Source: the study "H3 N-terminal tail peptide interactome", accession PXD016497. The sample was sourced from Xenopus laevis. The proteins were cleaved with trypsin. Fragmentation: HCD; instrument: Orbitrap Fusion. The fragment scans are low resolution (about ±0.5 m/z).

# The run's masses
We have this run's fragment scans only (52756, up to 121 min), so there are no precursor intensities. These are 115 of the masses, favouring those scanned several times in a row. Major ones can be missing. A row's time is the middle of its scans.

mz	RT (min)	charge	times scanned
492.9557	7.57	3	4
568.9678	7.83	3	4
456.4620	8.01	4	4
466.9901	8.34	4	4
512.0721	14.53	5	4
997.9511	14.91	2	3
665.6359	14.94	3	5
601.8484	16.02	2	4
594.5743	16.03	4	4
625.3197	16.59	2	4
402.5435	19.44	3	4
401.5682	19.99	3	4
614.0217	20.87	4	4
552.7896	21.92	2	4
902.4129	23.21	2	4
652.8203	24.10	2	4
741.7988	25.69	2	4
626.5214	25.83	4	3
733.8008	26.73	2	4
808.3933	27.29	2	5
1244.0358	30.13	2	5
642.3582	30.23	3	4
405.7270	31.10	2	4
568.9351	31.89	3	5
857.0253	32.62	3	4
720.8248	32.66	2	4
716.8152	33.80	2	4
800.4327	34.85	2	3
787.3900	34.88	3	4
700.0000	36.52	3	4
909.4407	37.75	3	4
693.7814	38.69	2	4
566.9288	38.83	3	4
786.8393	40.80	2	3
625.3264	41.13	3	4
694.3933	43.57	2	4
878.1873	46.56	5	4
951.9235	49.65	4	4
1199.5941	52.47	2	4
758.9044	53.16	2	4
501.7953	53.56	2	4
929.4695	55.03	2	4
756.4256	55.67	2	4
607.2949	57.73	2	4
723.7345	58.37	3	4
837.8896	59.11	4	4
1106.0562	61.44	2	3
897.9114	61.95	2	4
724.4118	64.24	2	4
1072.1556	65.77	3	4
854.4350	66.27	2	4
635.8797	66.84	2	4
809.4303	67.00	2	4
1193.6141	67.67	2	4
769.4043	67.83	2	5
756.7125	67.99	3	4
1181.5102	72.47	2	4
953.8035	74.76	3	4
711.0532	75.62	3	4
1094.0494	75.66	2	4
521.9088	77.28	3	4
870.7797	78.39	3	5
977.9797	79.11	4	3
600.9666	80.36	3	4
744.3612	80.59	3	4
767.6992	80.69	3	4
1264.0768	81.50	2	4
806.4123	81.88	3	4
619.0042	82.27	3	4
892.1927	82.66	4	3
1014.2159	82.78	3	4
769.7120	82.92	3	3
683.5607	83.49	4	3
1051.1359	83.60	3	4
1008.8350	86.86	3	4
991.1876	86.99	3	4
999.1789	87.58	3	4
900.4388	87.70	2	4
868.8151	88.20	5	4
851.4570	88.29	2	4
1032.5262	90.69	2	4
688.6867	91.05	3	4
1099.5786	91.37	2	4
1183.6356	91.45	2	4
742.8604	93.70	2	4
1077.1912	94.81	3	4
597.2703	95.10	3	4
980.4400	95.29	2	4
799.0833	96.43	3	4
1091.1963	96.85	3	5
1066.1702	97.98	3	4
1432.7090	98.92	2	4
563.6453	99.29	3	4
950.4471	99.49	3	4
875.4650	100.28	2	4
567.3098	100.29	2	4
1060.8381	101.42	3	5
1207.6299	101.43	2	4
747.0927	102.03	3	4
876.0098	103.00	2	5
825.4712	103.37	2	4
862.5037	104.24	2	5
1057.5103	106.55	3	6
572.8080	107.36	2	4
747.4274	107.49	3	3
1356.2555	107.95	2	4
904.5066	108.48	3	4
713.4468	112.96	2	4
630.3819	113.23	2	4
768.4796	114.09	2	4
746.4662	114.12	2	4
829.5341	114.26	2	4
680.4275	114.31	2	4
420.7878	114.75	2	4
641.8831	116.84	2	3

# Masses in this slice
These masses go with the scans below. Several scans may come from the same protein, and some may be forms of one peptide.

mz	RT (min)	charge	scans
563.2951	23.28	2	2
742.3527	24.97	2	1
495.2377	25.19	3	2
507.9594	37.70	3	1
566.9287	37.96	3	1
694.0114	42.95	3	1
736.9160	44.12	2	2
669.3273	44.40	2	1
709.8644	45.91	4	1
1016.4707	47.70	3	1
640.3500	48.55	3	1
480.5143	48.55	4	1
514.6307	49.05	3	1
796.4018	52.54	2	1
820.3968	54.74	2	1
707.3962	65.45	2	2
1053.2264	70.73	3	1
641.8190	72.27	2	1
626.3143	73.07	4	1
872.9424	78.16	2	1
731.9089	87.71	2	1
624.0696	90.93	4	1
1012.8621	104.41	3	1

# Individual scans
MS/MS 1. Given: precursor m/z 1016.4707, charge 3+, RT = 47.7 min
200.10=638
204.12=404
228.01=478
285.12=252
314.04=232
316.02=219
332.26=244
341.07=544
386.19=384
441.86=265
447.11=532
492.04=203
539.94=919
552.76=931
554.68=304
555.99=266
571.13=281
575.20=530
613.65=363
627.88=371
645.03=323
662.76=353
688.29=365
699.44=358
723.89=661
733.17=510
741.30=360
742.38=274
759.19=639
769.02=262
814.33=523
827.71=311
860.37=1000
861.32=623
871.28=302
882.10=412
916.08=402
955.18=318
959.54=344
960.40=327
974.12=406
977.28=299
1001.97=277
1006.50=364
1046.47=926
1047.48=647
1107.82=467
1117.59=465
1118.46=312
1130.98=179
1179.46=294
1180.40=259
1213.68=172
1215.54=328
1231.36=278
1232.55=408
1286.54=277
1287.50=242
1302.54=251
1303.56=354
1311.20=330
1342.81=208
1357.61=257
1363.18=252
Peptide candidates: {"NLGTPSEQESTAAAEDGSANASVTAIQDQGK": "very strong"}
From: BAT2 N-terminal domain-containing protein (XELAEV_18025442mg, A0A974HLV1)
Annotated peaks: 860.37 -> y8+; 1046.47 -> y10+; 723.89 -> y15++; 1047.48 -> y10+ 13C; 759.19 -> y7+; 200.10 -> a2+; 861.32 -> y8+ 13C; 447.11 -> y4+; 575.20 -> y5+; 228.01 -> b2+; 1117.59 -> y11+; 204.12 -> y2+; 386.19 -> b4+; 688.29 -> y6+; 959.54 -> y9+; 1215.54 -> b12+; 1118.46 -> y11+ 13C; 1286.54 -> b13+; 1357.61 -> b14+; 285.12 -> b3+; 1302.54 -> y13+; 332.26 -> y3+; 1287.50 -> b13+ 13C; 314.04 -> y3-H2O+

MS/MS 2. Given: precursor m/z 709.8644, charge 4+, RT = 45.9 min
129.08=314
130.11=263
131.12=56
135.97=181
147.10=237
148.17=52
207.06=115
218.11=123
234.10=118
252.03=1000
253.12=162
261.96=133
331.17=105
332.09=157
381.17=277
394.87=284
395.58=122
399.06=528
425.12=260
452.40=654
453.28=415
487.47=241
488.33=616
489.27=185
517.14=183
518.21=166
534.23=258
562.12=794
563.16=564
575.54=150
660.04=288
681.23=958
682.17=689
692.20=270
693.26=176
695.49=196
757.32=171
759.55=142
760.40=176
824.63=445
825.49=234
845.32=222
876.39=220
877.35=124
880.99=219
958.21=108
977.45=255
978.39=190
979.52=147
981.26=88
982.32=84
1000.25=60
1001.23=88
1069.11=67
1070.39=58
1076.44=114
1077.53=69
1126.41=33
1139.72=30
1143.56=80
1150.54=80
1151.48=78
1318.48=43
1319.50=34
Peptide candidates: {"VKQVDLHSDQPAAEELVTSEQSLGQK": "very strong"}
From: DNA replication licensing factor mcm4-B (mcm4-b, P30664) (or a close relative)
Annotated peaks: 824.63 -> b15++; 129.08 -> y1-H2O+; 660.04 -> b12++ or y12++; 977.45 -> y9+; 147.10 -> y1+; 876.39 -> y8+; 880.99 -> b16++; 695.49 -> b13++; 978.39 -> y9+ 13C; 332.09 -> y3+; 877.35 -> y8+ 13C; 1076.44 -> y10+; 981.26 -> b18++; 1150.54 -> b10+

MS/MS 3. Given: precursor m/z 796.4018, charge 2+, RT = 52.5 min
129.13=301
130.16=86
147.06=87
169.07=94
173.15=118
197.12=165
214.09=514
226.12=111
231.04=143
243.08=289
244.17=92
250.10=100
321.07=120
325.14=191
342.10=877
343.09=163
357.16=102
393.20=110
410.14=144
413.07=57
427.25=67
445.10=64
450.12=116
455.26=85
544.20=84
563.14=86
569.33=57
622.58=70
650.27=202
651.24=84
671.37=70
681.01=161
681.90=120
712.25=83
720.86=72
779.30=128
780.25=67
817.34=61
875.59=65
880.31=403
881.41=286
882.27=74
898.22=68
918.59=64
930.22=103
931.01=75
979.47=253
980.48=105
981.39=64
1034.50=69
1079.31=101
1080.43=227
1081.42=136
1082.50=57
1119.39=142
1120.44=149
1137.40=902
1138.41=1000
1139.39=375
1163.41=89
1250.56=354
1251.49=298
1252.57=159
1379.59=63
Peptide candidates: {"VNQIGTVTESLEACK": "very strong"}
From: Alpha-enolase (eno1, P08734)
Annotated peaks: 1137.40 -> y11+; 342.10 -> b3+; 214.09 -> b2+; 880.31 -> y8+; 1250.56 -> y12+; 129.13 -> y1-H2O+; 1251.49 -> y12+ 13C; 881.41 -> y8+ 13C; 979.47 -> y9+; 1080.43 -> y10+; 650.27 -> y6+; 325.14 -> b3-NH3+; 197.12 -> b2-NH3+; 1120.44 -> y11-NH3+; 1119.39 -> y11-H2O+; 1081.42 -> y10+ 13C; 779.30 -> y7+; 321.07 -> y3+; 450.12 -> y4+; 980.48 -> y9+ 13C; 250.10 -> y2+; 147.06 -> y1+; 563.14 -> y5+; 455.26 -> b4+; 651.24 -> y6+ 13C; 712.25 -> b7+; 780.25 -> y7+ 13C; 427.25 -> a4+; 569.33 -> y11++

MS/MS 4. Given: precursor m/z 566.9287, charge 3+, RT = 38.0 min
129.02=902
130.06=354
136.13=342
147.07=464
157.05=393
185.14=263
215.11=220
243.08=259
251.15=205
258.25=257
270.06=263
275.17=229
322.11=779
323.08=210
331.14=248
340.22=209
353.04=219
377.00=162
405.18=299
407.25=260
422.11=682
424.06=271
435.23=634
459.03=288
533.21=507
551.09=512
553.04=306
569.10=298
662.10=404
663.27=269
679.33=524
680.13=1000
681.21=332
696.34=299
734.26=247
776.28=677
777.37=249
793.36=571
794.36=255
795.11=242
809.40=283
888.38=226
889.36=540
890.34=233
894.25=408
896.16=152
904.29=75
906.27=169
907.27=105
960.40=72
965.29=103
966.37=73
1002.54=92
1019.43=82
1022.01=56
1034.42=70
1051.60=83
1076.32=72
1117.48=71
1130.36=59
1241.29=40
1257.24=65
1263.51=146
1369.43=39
Peptide candidates: unassigned

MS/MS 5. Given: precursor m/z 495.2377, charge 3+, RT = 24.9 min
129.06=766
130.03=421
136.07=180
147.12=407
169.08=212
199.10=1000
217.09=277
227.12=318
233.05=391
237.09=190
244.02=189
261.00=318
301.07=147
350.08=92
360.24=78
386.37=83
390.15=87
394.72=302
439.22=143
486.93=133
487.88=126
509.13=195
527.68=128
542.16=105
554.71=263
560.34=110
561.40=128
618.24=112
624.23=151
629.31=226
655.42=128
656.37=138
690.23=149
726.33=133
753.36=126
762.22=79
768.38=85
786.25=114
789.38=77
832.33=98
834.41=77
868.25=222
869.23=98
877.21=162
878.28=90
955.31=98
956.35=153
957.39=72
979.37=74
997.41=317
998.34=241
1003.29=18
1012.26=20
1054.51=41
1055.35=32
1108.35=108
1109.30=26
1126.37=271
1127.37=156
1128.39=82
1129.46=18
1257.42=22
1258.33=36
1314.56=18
Peptide candidates: {"LLMEEDEDAYKK": "very strong"}
From: Large ribosomal subunit protein uL18A (rpl5-a, P15125) (or a close relative)
Annotated peaks: 199.10 -> a2+; 129.06 -> y1-H2O+; 147.12 -> y1+; 227.12 -> b2+; 997.41 -> y8+; 1126.37 -> y9+; 554.71 -> y9-H2O++; 998.34 -> y8+ 13C; 629.31 -> y10++; 868.25 -> y7+; 509.13 -> y4+; 136.07 -> imm(Y); 1127.37 -> y9+ 13C; 624.23 -> y5+; 753.36 -> y6+; 869.23 -> y7+ 13C; 979.37 -> y8-H2O+; 1257.42 -> y10+

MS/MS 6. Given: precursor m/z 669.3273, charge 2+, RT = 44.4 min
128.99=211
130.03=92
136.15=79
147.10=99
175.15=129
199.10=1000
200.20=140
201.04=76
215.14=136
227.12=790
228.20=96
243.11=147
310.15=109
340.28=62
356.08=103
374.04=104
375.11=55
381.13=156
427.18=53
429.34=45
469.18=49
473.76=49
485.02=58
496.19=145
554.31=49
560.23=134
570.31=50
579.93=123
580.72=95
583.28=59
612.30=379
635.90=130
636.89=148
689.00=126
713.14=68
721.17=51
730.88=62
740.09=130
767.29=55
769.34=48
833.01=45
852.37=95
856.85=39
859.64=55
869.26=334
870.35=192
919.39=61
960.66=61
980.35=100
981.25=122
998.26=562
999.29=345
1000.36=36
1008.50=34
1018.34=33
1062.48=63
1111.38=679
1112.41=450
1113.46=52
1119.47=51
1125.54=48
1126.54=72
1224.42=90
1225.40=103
Peptide candidates: {"LLIEEDEDAYK": "very strong"}
From: a variant or close relative of Large ribosomal subunit protein uL18A (rpl5-a, P15125)
Annotated peaks: 199.10 -> a2+; 227.12 -> b2+; 1111.38 -> y9+; 998.26 -> y8+; 1112.41 -> y9+ 13C; 999.29 -> y8+ 13C; 869.26 -> y7+; 128.99 -> y1-H2O+; 870.35 -> y7+ 13C; 381.13 -> y3+; 496.19 -> y4+; 740.09 -> y6+; 981.25 -> y8-NH3+; 310.15 -> y2+; 980.35 -> y8-H2O+; 147.10 -> y1+; 1224.42 -> y10+; 136.15 -> imm(Y); 340.28 -> b3+; 570.31 -> a5+; 469.18 -> b4+

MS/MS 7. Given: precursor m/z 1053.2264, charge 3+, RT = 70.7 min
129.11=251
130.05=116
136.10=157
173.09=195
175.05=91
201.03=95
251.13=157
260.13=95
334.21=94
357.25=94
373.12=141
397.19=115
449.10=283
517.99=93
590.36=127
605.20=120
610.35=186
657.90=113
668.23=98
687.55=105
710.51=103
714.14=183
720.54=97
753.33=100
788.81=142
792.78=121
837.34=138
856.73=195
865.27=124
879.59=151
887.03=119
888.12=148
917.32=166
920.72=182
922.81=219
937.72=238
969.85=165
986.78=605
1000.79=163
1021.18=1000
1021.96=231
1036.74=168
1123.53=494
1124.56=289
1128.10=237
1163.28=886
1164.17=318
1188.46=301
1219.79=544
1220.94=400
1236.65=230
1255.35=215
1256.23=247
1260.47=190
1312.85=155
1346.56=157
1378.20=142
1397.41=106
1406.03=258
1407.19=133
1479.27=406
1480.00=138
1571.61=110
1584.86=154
Peptide candidates: {"SIFGEDALANVSIEKPIHLGPEASVTGHIR": "very strong"}
From: a variant or close relative of Coatomer subunit beta (copb1.L, Q6GNR5)
Annotated peaks: 1021.18 -> y19++; 1163.28 -> y22++; 986.78 -> y28+++; 1219.79 -> y23++; 1123.53 -> y11+; 1479.27 -> y28++; 1124.56 -> y11+ 13C; 1406.03 -> y27++; 937.72 -> y27+++; 1128.10 -> y21++; 1236.65 -> y12+; 1255.35 -> y24++; 173.09 -> a2+; 856.73 -> y16++; 714.14 -> y20+++; 1312.85 -> y25++; 837.34 -> y24+++; 792.78 -> y15++; 687.55 -> y13++; 201.03 -> b2+; 175.05 -> y1+

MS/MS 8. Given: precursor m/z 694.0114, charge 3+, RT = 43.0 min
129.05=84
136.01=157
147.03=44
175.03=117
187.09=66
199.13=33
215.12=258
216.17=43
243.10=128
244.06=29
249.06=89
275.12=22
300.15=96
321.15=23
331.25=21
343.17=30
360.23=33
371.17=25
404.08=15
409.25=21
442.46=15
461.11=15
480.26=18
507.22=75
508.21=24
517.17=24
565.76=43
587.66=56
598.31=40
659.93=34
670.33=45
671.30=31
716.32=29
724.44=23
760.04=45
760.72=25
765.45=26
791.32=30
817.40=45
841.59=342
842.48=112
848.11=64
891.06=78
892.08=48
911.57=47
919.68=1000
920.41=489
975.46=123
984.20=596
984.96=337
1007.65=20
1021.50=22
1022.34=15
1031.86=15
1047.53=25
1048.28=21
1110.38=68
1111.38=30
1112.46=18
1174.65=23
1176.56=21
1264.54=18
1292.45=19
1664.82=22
Peptide candidates: {"IEGVYARDETEFYFGKR": "very strong"}
From: Large ribosomal subunit protein eL33 (rpl35a, P02434)
Annotated peaks: 919.68 -> y15++; 984.20 -> y16++; 841.59 -> y13++; 215.12 -> a2+; 136.01 -> imm(Y); 243.10 -> b2+; 975.46 -> y16-NH3++ or y16-H2O++; 175.03 -> y1+; 300.15 -> b3+; 891.06 -> y14++; 507.22 -> y4+; 670.33 -> y5+; 817.40 -> y6+; 760.04 -> y12++; 360.23 -> y3+; 343.17 -> y3-NH3+; 1047.53 -> y8+; 371.17 -> a4+; 517.17 -> b9++; 724.44 -> y11++; 1664.82 -> y13-NH3+; 1176.56 -> y9+; 409.25 -> y6++

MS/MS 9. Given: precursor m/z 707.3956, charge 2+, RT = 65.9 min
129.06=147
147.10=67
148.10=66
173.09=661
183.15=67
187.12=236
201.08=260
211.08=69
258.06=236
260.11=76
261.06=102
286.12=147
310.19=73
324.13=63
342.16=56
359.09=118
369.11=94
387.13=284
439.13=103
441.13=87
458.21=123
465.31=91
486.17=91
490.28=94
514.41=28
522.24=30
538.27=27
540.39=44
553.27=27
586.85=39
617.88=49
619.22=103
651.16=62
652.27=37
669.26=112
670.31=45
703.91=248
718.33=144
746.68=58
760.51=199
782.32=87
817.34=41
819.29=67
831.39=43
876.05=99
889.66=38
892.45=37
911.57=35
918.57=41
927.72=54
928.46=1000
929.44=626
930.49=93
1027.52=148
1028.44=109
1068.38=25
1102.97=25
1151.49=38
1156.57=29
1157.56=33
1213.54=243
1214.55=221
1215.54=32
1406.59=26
Peptide candidates: {"SLGEVPIVETELK": "very strong"}
From: Coatomer subunit beta (copb1.L, Q6GNR5)
Annotated peaks: 928.46 -> y8+; 173.09 -> a2+; 929.44 -> y8+ 13C; 387.13 -> b4+; 201.08 -> b2+; 1213.54 -> y11+; 258.06 -> b3+; 1214.55 -> y11+ 13C; 1027.52 -> y9+; 129.06 -> y1-H2O+; 718.33 -> y6+; 458.21 -> a5+; 359.09 -> a4+; 1028.44 -> y9+ 13C; 619.22 -> y5+; 369.11 -> b4-H2O+; 490.28 -> y4+; 486.17 -> b5+; 260.11 -> y2+; 147.10 -> y1+; 183.15 -> b2-H2O+; 831.39 -> y7+; 911.57 -> y8-NH3+; 1156.57 -> y10+; 514.41 -> y9++

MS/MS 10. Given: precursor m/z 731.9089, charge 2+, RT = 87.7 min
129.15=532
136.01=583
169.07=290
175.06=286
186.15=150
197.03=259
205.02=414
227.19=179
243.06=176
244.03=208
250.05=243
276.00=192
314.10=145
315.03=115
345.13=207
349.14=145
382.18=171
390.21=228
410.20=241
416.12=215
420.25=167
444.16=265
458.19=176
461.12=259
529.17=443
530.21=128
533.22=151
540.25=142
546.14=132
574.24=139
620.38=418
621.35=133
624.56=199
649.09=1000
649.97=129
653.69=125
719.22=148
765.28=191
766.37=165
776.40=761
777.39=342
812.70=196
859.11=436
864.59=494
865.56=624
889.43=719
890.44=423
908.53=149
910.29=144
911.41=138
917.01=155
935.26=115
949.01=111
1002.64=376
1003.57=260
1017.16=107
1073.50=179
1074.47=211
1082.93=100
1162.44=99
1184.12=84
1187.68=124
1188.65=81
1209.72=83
Peptide candidates: {"FGANALLGVSLAVCK": "weak", "FGANAILGVSLAVCK": "weak"}
Mass alone cannot separate the I and L versions.
From: Alpha-enolase (eno1, P08734)
Annotated peaks (first sequence): 776.40 -> y8+; 889.43 -> y9+; 890.44 -> y9+ 13C; 620.38 -> y6+; 205.02 -> b2+; 1002.64 -> y10+; 777.39 -> y8+ 13C; 444.16 -> b5-NH3+; 1003.57 -> y10+ 13C; 461.12 -> b5+; 250.05 -> y2+; 390.21 -> b4+; 276.00 -> b3+; 1073.50 -> y11+; 420.25 -> y4+; 533.22 -> y5+; 719.22 -> y7+; 349.14 -> y3+; 574.24 -> b6+; 621.35 -> y6+ 13C; 1187.68 -> y12+; 1188.65 -> y12+ 13C

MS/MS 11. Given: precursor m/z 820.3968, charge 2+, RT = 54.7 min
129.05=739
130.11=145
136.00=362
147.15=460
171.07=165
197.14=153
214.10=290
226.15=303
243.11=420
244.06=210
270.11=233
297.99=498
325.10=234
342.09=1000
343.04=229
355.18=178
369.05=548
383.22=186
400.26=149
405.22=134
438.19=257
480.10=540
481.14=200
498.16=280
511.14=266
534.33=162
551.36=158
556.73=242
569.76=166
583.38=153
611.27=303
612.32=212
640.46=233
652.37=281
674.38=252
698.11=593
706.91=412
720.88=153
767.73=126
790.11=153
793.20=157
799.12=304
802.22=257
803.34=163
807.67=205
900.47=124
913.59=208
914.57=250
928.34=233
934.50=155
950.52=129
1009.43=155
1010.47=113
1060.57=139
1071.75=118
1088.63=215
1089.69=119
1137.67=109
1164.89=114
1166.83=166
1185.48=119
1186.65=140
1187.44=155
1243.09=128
Compared with scan 3, the neutral mass is about 47.99 Da heavier. Shared peaks include scan 3's b2+, b3+ and y1+. Moved by the same mass: scan 3's y2+ to 297.99, y3+ to 369.05, y4+ to 498.16, y5+ to 611.27, y6+ to 698.11.
Peptide candidates: {"VNQIGTVTESLEAC[Trioxidation]K": "strong"}
From: Alpha-enolase (eno1, P08734)
Annotated peaks: 342.09 -> b3+; 129.05 -> y1-H2O+; 698.11 -> y6+; 369.05 -> y3+; 480.10 -> y4-H2O+; 297.99 -> y2+; 147.15 -> y1+; 611.27 -> y5+; 214.10 -> b2+; 498.16 -> y4+; 438.19 -> b4-NH3+; 325.10 -> b3-NH3+; 928.34 -> y8+; 1009.43 -> y9-H2O+; 197.14 -> b2-NH3+; 1185.48 -> y11+; 1010.47 -> y9-H2O+ 13C

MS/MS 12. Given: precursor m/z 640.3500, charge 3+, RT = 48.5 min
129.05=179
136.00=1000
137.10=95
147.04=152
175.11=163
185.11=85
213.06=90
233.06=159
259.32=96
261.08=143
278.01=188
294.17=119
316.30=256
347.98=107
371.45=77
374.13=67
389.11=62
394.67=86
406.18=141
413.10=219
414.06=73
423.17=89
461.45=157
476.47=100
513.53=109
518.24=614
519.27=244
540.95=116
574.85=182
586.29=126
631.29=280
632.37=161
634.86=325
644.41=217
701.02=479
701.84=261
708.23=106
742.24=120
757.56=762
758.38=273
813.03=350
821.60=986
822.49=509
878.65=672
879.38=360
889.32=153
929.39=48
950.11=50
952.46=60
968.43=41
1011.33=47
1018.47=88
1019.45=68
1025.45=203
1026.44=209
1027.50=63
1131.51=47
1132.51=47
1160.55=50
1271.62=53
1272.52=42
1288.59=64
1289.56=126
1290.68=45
Peptide candidates: {"YNQLLRIEEELGSKAR": "very strong"}
From: Alpha-enolase (eno1, P08734)
Annotated peaks: 136.00 -> imm(Y); 821.60 -> y14++; 757.56 -> y13++; 878.65 -> y15++; 518.24 -> y5+; 701.02 -> y12++; 631.29 -> y6+; 316.30 -> y6++; 644.41 -> y11++; 278.01 -> b2+; 175.11 -> y1+; 461.45 -> y4+; 889.32 -> y8+; 261.08 -> b2-NH3+; 406.18 -> b3+; 586.29 -> y15+++; 1018.47 -> y9+; 394.67 -> b6++; 1019.45 -> y9+ 13C; 374.13 -> y3+; 1288.59 -> b10+; 389.11 -> b3-NH3+; 1271.62 -> b10-NH3+; 1131.51 -> y10+; 1272.52 -> b10-NH3+ 13C

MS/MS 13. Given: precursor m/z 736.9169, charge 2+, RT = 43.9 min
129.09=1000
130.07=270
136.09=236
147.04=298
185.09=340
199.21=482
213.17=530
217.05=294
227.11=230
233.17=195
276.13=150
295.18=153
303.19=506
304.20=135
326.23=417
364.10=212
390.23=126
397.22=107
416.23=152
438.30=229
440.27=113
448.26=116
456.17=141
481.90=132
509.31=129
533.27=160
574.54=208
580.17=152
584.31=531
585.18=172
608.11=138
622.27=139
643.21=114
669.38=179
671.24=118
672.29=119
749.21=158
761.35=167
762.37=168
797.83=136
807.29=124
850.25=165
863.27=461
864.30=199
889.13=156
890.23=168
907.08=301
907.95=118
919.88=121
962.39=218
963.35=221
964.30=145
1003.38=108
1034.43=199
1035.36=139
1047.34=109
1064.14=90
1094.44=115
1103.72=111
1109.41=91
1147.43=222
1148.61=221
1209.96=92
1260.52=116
Peptide candidates: {"LVILANNC[Trioxidation]PALRK": "moderate"}
From: Large ribosomal subunit protein eL30 (rpl30.L, Q6GNF2), if the peptide is right
Annotated peaks: 129.09 -> y1-H2O+; 584.31 -> y5+; 213.17 -> b2+; 303.19 -> y2+; 326.23 -> b3+; 185.09 -> a2+; 147.04 -> y1+; 1147.43 -> y10+; 963.35 -> y8+; 1034.43 -> y9+; 585.18 -> y5+ 13C; 416.23 -> y3+; 964.30 -> y8+ 13C; 1035.36 -> y9+ 13C; 1260.52 -> y11+

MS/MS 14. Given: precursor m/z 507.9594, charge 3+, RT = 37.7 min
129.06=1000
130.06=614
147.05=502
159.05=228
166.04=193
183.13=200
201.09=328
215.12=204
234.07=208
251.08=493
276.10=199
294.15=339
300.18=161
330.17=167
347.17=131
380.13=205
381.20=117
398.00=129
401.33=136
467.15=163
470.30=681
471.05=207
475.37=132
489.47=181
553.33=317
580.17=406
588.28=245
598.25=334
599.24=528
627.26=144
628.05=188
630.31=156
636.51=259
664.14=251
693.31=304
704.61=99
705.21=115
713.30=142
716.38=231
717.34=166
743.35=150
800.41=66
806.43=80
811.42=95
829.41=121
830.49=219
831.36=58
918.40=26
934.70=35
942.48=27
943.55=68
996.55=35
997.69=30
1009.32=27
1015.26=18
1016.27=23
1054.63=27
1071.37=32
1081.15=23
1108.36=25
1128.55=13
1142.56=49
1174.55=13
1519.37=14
Peptide candidates: {"LHEAEILKQLAEK": "very strong"}
From: Stathmin-1-A (stmn1-a, Q09006)
Annotated peaks: 129.06 -> y1-H2O+; 470.30 -> y12+++; 147.05 -> y1+; 251.08 -> b2+; 580.17 -> b5+; 693.31 -> b6+; 636.51 -> y11++; 588.28 -> y5+; 716.38 -> y6+; 380.13 -> b3+; 276.10 -> y2+; 330.17 -> y3-NH3+; 347.17 -> y3+; 829.41 -> y7+; 705.21 -> y12++; 811.42 -> y7-H2O+; 806.43 -> b7+; 1142.56 -> y10+; 1054.63 -> y9-NH3+; 942.48 -> y8+

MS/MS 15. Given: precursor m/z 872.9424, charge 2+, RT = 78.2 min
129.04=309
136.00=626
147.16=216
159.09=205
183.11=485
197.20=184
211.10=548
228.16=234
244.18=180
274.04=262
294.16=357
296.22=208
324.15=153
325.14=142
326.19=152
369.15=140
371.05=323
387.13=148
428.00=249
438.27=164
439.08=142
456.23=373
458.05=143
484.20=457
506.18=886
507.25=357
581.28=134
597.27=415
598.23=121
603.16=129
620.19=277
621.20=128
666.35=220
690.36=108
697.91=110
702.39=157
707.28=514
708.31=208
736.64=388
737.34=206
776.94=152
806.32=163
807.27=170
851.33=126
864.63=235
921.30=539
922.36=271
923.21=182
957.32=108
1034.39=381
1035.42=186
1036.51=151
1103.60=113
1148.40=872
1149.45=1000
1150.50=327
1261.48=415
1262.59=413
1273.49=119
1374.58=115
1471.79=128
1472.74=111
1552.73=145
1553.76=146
Peptide candidates: {"SADPLINLDVSNPDFK": "very strong"}
From: a variant or close relative of RNA transcription, translation and transport factor protein (rtraf, Q63ZS0)
Annotated peaks: 506.18 -> y4+; 1148.40 -> y10+; 921.30 -> y8+; 707.28 -> y6+; 484.20 -> b5+; 597.27 -> b6+; 1261.48 -> y11+; 1262.59 -> y11+ 13C; 736.64 -> y13++; 1034.39 -> y9+; 507.25 -> y4+ 13C; 294.16 -> y2+; 371.05 -> b4+; 129.04 -> y1-H2O+; 620.19 -> y5+; 274.04 -> b3+; 147.16 -> y1+; 708.31 -> y6+ 13C; 159.09 -> b2+; 1035.42 -> y9+ 13C; 807.27 -> b8-NH3+; 806.32 -> y7+; 603.16 -> y5-NH3+; 621.20 -> y5+ 13C; 1471.79 -> y13+; 598.23 -> b6+ 13C; 1374.58 -> y12+; 1472.74 -> y13+ 13C

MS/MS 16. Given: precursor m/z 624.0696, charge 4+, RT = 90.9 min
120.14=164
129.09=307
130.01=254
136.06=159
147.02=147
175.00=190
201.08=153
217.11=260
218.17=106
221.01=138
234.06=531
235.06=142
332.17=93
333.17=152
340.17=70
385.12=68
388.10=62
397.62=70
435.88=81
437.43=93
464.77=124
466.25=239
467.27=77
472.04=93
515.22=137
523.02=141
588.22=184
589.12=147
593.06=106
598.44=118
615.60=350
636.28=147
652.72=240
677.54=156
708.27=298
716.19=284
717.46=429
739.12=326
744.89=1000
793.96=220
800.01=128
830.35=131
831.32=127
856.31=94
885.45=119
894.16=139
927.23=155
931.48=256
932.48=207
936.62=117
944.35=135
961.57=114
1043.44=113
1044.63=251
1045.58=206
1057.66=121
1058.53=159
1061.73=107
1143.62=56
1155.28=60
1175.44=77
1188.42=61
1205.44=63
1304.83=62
Peptide candidates: {"NFSIRVDEVEEMLTNNRIWK": "very strong"}
From: NADH dehydrogenase [ubiquinone] iron-sulfur protein 2, mitochondrial (ndufs2.S, Q32NR8)
Annotated peaks: 744.89 -> y18+++; 234.06 -> a2+; 717.46 -> b6+ or y11++; 129.09 -> y1-H2O+; 931.48 -> y7+; 1044.63 -> y8+; 652.72 -> y10++; 466.25 -> y7++; 793.96 -> y19+++; 1045.58 -> y8+ 13C; 120.14 -> imm(F); 333.17 -> y2+; 147.02 -> y1+; 523.02 -> y8++; 944.35 -> b8-NH3+; 830.35 -> y6+; 961.57 -> b8+; 1043.44 -> b9-NH3+; 593.06 -> y14+++; 332.17 -> b3-NH3+; 435.88 -> y10+++; 1175.44 -> y9+; 1304.83 -> y10+

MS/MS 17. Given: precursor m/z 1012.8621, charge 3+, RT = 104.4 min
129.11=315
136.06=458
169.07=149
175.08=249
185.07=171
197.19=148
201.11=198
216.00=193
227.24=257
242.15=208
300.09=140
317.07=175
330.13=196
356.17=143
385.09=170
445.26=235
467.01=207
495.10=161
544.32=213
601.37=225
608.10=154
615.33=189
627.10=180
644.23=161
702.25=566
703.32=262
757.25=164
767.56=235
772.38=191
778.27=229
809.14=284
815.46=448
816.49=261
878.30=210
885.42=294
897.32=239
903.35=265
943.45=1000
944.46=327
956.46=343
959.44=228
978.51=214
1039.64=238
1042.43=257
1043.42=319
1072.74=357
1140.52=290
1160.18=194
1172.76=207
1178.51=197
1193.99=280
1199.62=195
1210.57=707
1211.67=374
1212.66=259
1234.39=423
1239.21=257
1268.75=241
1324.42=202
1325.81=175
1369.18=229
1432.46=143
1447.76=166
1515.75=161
Peptide candidates: {"SQNVTLEAILQNATNDNPAVQLSAVQAAR": "very strong"}
From: Importin subunit alpha (XELAEV_18016116mg, A0A974HWL5)
Annotated peaks: 943.45 -> y9+; 1210.57 -> y12+; 702.25 -> y7+; 815.46 -> y8+; 956.46 -> b9+; 944.46 -> y9+ 13C; 703.32 -> y7+ 13C; 816.49 -> y8+ 13C; 1042.43 -> y10+; 175.08 -> y1+; 445.26 -> y4+; 544.32 -> y5+; 330.13 -> b3+; 216.00 -> b2+; 772.38 -> b7+; 615.33 -> y6+; 317.07 -> y3+; 300.09 -> y3-NH3+

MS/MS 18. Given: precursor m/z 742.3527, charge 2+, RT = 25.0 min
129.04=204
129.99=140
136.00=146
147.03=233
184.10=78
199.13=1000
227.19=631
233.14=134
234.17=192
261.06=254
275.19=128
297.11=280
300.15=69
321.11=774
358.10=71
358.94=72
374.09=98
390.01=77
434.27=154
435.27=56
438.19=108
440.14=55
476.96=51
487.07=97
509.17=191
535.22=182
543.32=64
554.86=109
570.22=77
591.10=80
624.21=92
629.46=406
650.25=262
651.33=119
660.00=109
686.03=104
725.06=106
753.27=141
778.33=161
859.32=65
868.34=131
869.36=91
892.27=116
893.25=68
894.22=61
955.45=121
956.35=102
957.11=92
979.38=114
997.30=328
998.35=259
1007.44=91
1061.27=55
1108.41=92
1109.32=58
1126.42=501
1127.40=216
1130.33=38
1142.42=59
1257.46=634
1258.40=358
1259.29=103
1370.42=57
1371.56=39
The same neutral mass as scan 5, at another charge and at about the same time. The peaks in common include scan 5's y4+, y5+, y6+, y7+, y8+, y9+, y10+ and y10++.
Peptide candidates: {"LLMEEDEDAYKK": "very strong"}
From: Large ribosomal subunit protein uL18A (rpl5-a, P15125) (or a close relative)
Annotated peaks: 199.13 -> a2+; 1257.46 -> y10+; 227.19 -> b2+; 1126.42 -> y9+; 629.46 -> y10++; 1258.40 -> y10+ 13C; 997.30 -> y8+; 998.35 -> y8+ 13C; 147.03 -> y1+; 1127.40 -> y9+ 13C; 129.04 -> y1-H2O+; 509.17 -> y4+; 136.00 -> imm(Y); 753.27 -> y6+; 868.34 -> y7+; 275.19 -> y2+; 979.38 -> y8-H2O+; 554.86 -> y9-H2O++; 438.19 -> y3+; 686.03 -> y11++; 487.07 -> b4+; 1108.41 -> y9-H2O+; 624.21 -> y5+; 869.36 -> y7+ 13C; 358.10 -> b3+; 1370.42 -> y11+; 1371.56 -> y11+ 13C

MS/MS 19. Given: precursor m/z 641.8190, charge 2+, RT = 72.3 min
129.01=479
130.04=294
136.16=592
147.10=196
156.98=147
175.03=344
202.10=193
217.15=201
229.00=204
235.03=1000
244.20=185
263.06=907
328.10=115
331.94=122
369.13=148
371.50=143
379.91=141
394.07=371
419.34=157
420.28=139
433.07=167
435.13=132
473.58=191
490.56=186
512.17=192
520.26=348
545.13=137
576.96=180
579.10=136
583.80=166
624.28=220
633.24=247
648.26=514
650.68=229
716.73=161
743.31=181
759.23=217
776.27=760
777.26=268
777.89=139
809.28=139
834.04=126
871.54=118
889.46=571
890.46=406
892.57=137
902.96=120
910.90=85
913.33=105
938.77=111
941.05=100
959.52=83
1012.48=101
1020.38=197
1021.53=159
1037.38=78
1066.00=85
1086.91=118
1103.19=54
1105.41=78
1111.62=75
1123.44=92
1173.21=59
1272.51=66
Peptide candidates: {"DFMLQQTMLR": "very strong"}
From: Lactoylglutathione lyase (glo1.L, A0A8J1KPI6)
Annotated peaks: 235.03 -> a2+; 263.06 -> b2+; 776.27 -> y6+; 889.46 -> y7+; 648.26 -> y5+; 890.46 -> y7+ 13C; 394.07 -> b3+; 520.26 -> y4+; 175.03 -> y1+; 777.26 -> y6+ 13C; 1020.38 -> y8+; 1021.53 -> y8+ 13C; 156.98 -> y1-H2O+

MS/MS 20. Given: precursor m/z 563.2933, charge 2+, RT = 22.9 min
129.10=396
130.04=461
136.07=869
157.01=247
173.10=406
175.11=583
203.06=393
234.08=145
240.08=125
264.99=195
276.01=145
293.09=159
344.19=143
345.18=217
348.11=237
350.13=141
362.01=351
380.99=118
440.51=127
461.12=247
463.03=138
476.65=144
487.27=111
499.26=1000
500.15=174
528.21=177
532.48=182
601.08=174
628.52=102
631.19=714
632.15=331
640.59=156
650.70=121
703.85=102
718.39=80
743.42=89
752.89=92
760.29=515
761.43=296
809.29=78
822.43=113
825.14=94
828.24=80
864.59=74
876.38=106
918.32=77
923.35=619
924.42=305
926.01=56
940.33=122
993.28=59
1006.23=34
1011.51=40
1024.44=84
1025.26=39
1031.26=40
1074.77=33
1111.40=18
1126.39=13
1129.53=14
Peptide candidates: {"TTYEGLVQSK": "very strong"}
From: Cation-dependent mannose-6-phosphate receptor (m6pr.L, Q32NU6)
Annotated peaks: 136.07 -> imm(Y); 631.19 -> y6+; 923.35 -> y8+; 175.11 -> a2+; 760.29 -> y7+; 203.06 -> b2+; 362.01 -> y3+; 632.15 -> y6+ 13C; 924.42 -> y8+ 13C; 761.43 -> y7+ 13C; 461.12 -> y4+; 348.11 -> b3-H2O+; 234.08 -> y2+; 1024.44 -> y9+; 1025.26 -> y9+ 13C

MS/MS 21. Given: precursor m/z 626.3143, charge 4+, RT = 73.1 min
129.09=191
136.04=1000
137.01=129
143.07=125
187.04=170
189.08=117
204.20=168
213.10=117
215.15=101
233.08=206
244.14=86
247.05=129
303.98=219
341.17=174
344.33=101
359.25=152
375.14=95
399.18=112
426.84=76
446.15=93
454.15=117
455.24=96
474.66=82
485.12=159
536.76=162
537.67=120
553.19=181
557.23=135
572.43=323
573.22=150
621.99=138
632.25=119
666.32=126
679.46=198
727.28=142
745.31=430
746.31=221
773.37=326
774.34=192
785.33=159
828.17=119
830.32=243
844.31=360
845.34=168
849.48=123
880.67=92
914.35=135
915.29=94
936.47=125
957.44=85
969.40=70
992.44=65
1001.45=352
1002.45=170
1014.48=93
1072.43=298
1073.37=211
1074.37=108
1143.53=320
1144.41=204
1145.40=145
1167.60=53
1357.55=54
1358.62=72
Peptide candidates: {"AGYPDKIVIGMDVAASEFYRDGK": "very strong"}
From: Alpha-enolase (eno1, P08734)
Annotated peaks: 136.04 -> imm(Y); 745.31 -> b7+; 844.31 -> b8+; 1001.45 -> y8+; 773.37 -> y14++; 572.43 -> y10++; 1143.53 -> y10+; 1072.43 -> y9+; 830.32 -> y15++; 746.31 -> b7+ 13C; 1073.37 -> y9+ 13C; 1144.41 -> y10+ 13C; 679.46 -> y12++; 129.09 -> b2+ or y1-H2O+; 187.04 -> y2-NH3+; 1002.45 -> y8+ 13C; 845.34 -> b8+ 13C; 204.20 -> y2+; 536.76 -> y9++; 785.33 -> y6+; 727.28 -> b7-H2O+; 914.35 -> y7+; 936.47 -> y17++; 632.25 -> b6+; 915.29 -> y7+ 13C; 1014.48 -> b10+ or b19++; 957.44 -> b9+; 1357.55 -> y12+

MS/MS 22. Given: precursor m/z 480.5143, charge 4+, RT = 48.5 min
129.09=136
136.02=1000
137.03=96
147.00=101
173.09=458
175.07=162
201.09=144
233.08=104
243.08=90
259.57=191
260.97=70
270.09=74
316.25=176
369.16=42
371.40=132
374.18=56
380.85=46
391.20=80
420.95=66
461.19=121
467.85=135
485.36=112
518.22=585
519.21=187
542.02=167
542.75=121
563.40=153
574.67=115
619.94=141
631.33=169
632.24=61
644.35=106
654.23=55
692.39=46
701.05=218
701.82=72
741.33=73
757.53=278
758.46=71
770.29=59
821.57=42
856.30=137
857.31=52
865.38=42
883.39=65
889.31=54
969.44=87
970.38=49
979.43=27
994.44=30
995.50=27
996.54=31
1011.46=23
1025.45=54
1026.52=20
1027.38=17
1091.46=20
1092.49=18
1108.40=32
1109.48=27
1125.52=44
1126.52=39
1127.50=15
The same neutral mass as scan 12, at another charge and at about the same time. The peaks in common include scan 12's y5+, y6+, y6++, y8+, y11++, y12++, y13++ and y14++.
Peptide candidates: {"YNQLLRIEEELGSKAR": "very strong"}
From: Alpha-enolase (eno1, P08734)
Annotated peaks: 136.02 -> imm(Y); 518.22 -> y5+; 757.53 -> y13++; 701.05 -> y12++; 259.57 -> y5++; 316.25 -> y6++; 631.33 -> y6+; 175.07 -> y1+; 467.85 -> y12+++; 461.19 -> y4+; 644.35 -> y11++; 260.97 -> b2-NH3+; 883.39 -> b7-H2O+; 770.29 -> b6-H2O+; 374.18 -> y3+; 889.31 -> y8+; 380.85 -> y7++; 821.57 -> y14++

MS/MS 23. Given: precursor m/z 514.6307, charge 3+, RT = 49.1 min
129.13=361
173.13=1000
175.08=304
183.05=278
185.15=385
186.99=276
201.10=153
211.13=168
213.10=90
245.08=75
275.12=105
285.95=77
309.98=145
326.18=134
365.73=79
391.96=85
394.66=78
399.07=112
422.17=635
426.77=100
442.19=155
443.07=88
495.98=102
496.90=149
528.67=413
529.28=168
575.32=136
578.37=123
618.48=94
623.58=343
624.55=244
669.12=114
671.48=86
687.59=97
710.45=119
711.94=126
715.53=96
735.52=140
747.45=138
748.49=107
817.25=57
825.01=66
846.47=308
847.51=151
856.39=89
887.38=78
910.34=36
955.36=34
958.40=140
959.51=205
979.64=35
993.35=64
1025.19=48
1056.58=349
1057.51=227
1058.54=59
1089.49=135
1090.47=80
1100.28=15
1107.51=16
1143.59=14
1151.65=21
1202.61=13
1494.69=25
Relative to scan 9, this peptide measures about 128.09 Da heavier. The peaks in common include that scan's b2+. Moved by the same mass: scan 9's y1+ to 275.12 (y2+ here), y4+ to 618.48 (y5+ here), y5+ to 747.45 (y6+ here), y6+ to 846.47 (y7+ here), y7+ to 959.51 (y8+ here).
Peptide candidates: {"SLGEVPIVETELKK": "very strong"}
From: Coatomer subunit beta (copb1.L, Q6GNR5)
Annotated peaks: 173.13 -> a2+; 528.67 -> y9++; 129.13 -> y1-H2O+; 1056.58 -> y9+; 846.47 -> y7+; 183.05 -> b2-H2O+; 1057.51 -> y9+ 13C; 959.51 -> y8+; 201.10 -> b2+; 847.51 -> y7+ 13C; 747.45 -> y6+; 578.37 -> y10++; 275.12 -> y2+; 618.48 -> y5+; 671.48 -> y12++

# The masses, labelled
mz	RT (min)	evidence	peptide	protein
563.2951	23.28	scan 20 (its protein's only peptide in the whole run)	TTYEGLVQSK	m6pr.L (rests on one peptide)
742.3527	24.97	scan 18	LLMEEDEDAYKK	rpl5-a (or a close relative)
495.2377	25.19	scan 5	LLMEEDEDAYKK	rpl5-a (or a close relative)
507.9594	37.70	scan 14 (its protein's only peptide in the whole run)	LHEAEILKQLAEK	stmn1-a (rests on one peptide)
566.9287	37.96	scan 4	unlabelled	-
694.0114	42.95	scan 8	IEGVYARDETEFYFGKR	rpl35a
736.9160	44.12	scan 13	LVILANNC[Trioxidation]PALRK (uncertain)	rpl30.L, if the peptide is right
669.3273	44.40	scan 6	LLIEEDEDAYK	a variant or close relative of rpl5-a
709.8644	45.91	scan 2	VKQVDLHSDQPAAEELVTSEQSLGQK	mcm4-b (or a close relative)
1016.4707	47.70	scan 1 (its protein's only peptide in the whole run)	NLGTPSEQESTAAAEDGSANASVTAIQDQGK	BAT2 N-terminal domain-containing protein (A0A974HLV1) (rests on one peptide)
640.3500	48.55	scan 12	YNQLLRIEEELGSKAR	eno1
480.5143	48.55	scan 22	YNQLLRIEEELGSKAR	eno1
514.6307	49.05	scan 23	SLGEVPIVETELKK	copb1.L
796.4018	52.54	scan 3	VNQIGTVTESLEACK	eno1
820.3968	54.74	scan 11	VNQIGTVTESLEAC[Trioxidation]K	eno1
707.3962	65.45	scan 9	SLGEVPIVETELK	copb1.L
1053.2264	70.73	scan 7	SIFGEDALANVSIEKPIHLGPEASVTGHIR	a variant or close relative of copb1.L
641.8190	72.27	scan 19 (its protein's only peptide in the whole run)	DFMLQQTMLR	glo1.L (rests on one peptide)
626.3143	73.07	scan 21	AGYPDKIVIGMDVAASEFYRDGK	eno1
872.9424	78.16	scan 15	SADPLINLDVSNPDFK	a variant or close relative of rtraf
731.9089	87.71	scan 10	FGANALLGVSLAVCK (I or L uncertain)	eno1
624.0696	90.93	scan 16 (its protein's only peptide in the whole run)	NFSIRVDEVEEMLTNNRIWK	ndufs2.S (rests on one peptide)
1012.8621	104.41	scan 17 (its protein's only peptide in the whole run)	SQNVTLEAILQNATNDNPAVQLSAVQAAR	Importin subunit alpha (A0A974HWL5) (rests on one peptide)

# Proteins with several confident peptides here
- Scans 3, 10, 11, 12, 21 and 22: 4 peptides of Alpha-enolase (eno1, P08734). These scans cover residues 106-120, 234-256, 344-358 and 407-422 of its 434 residues.
- Scans 5, 6 and 18: 2 peptides of Large ribosomal subunit protein uL18A (rpl5-a, P15125) or of its close relatives.
- Scans 7, 9 and 23: 3 peptides of Coatomer subunit beta (copb1.L, Q6GNR5) or of its close relatives.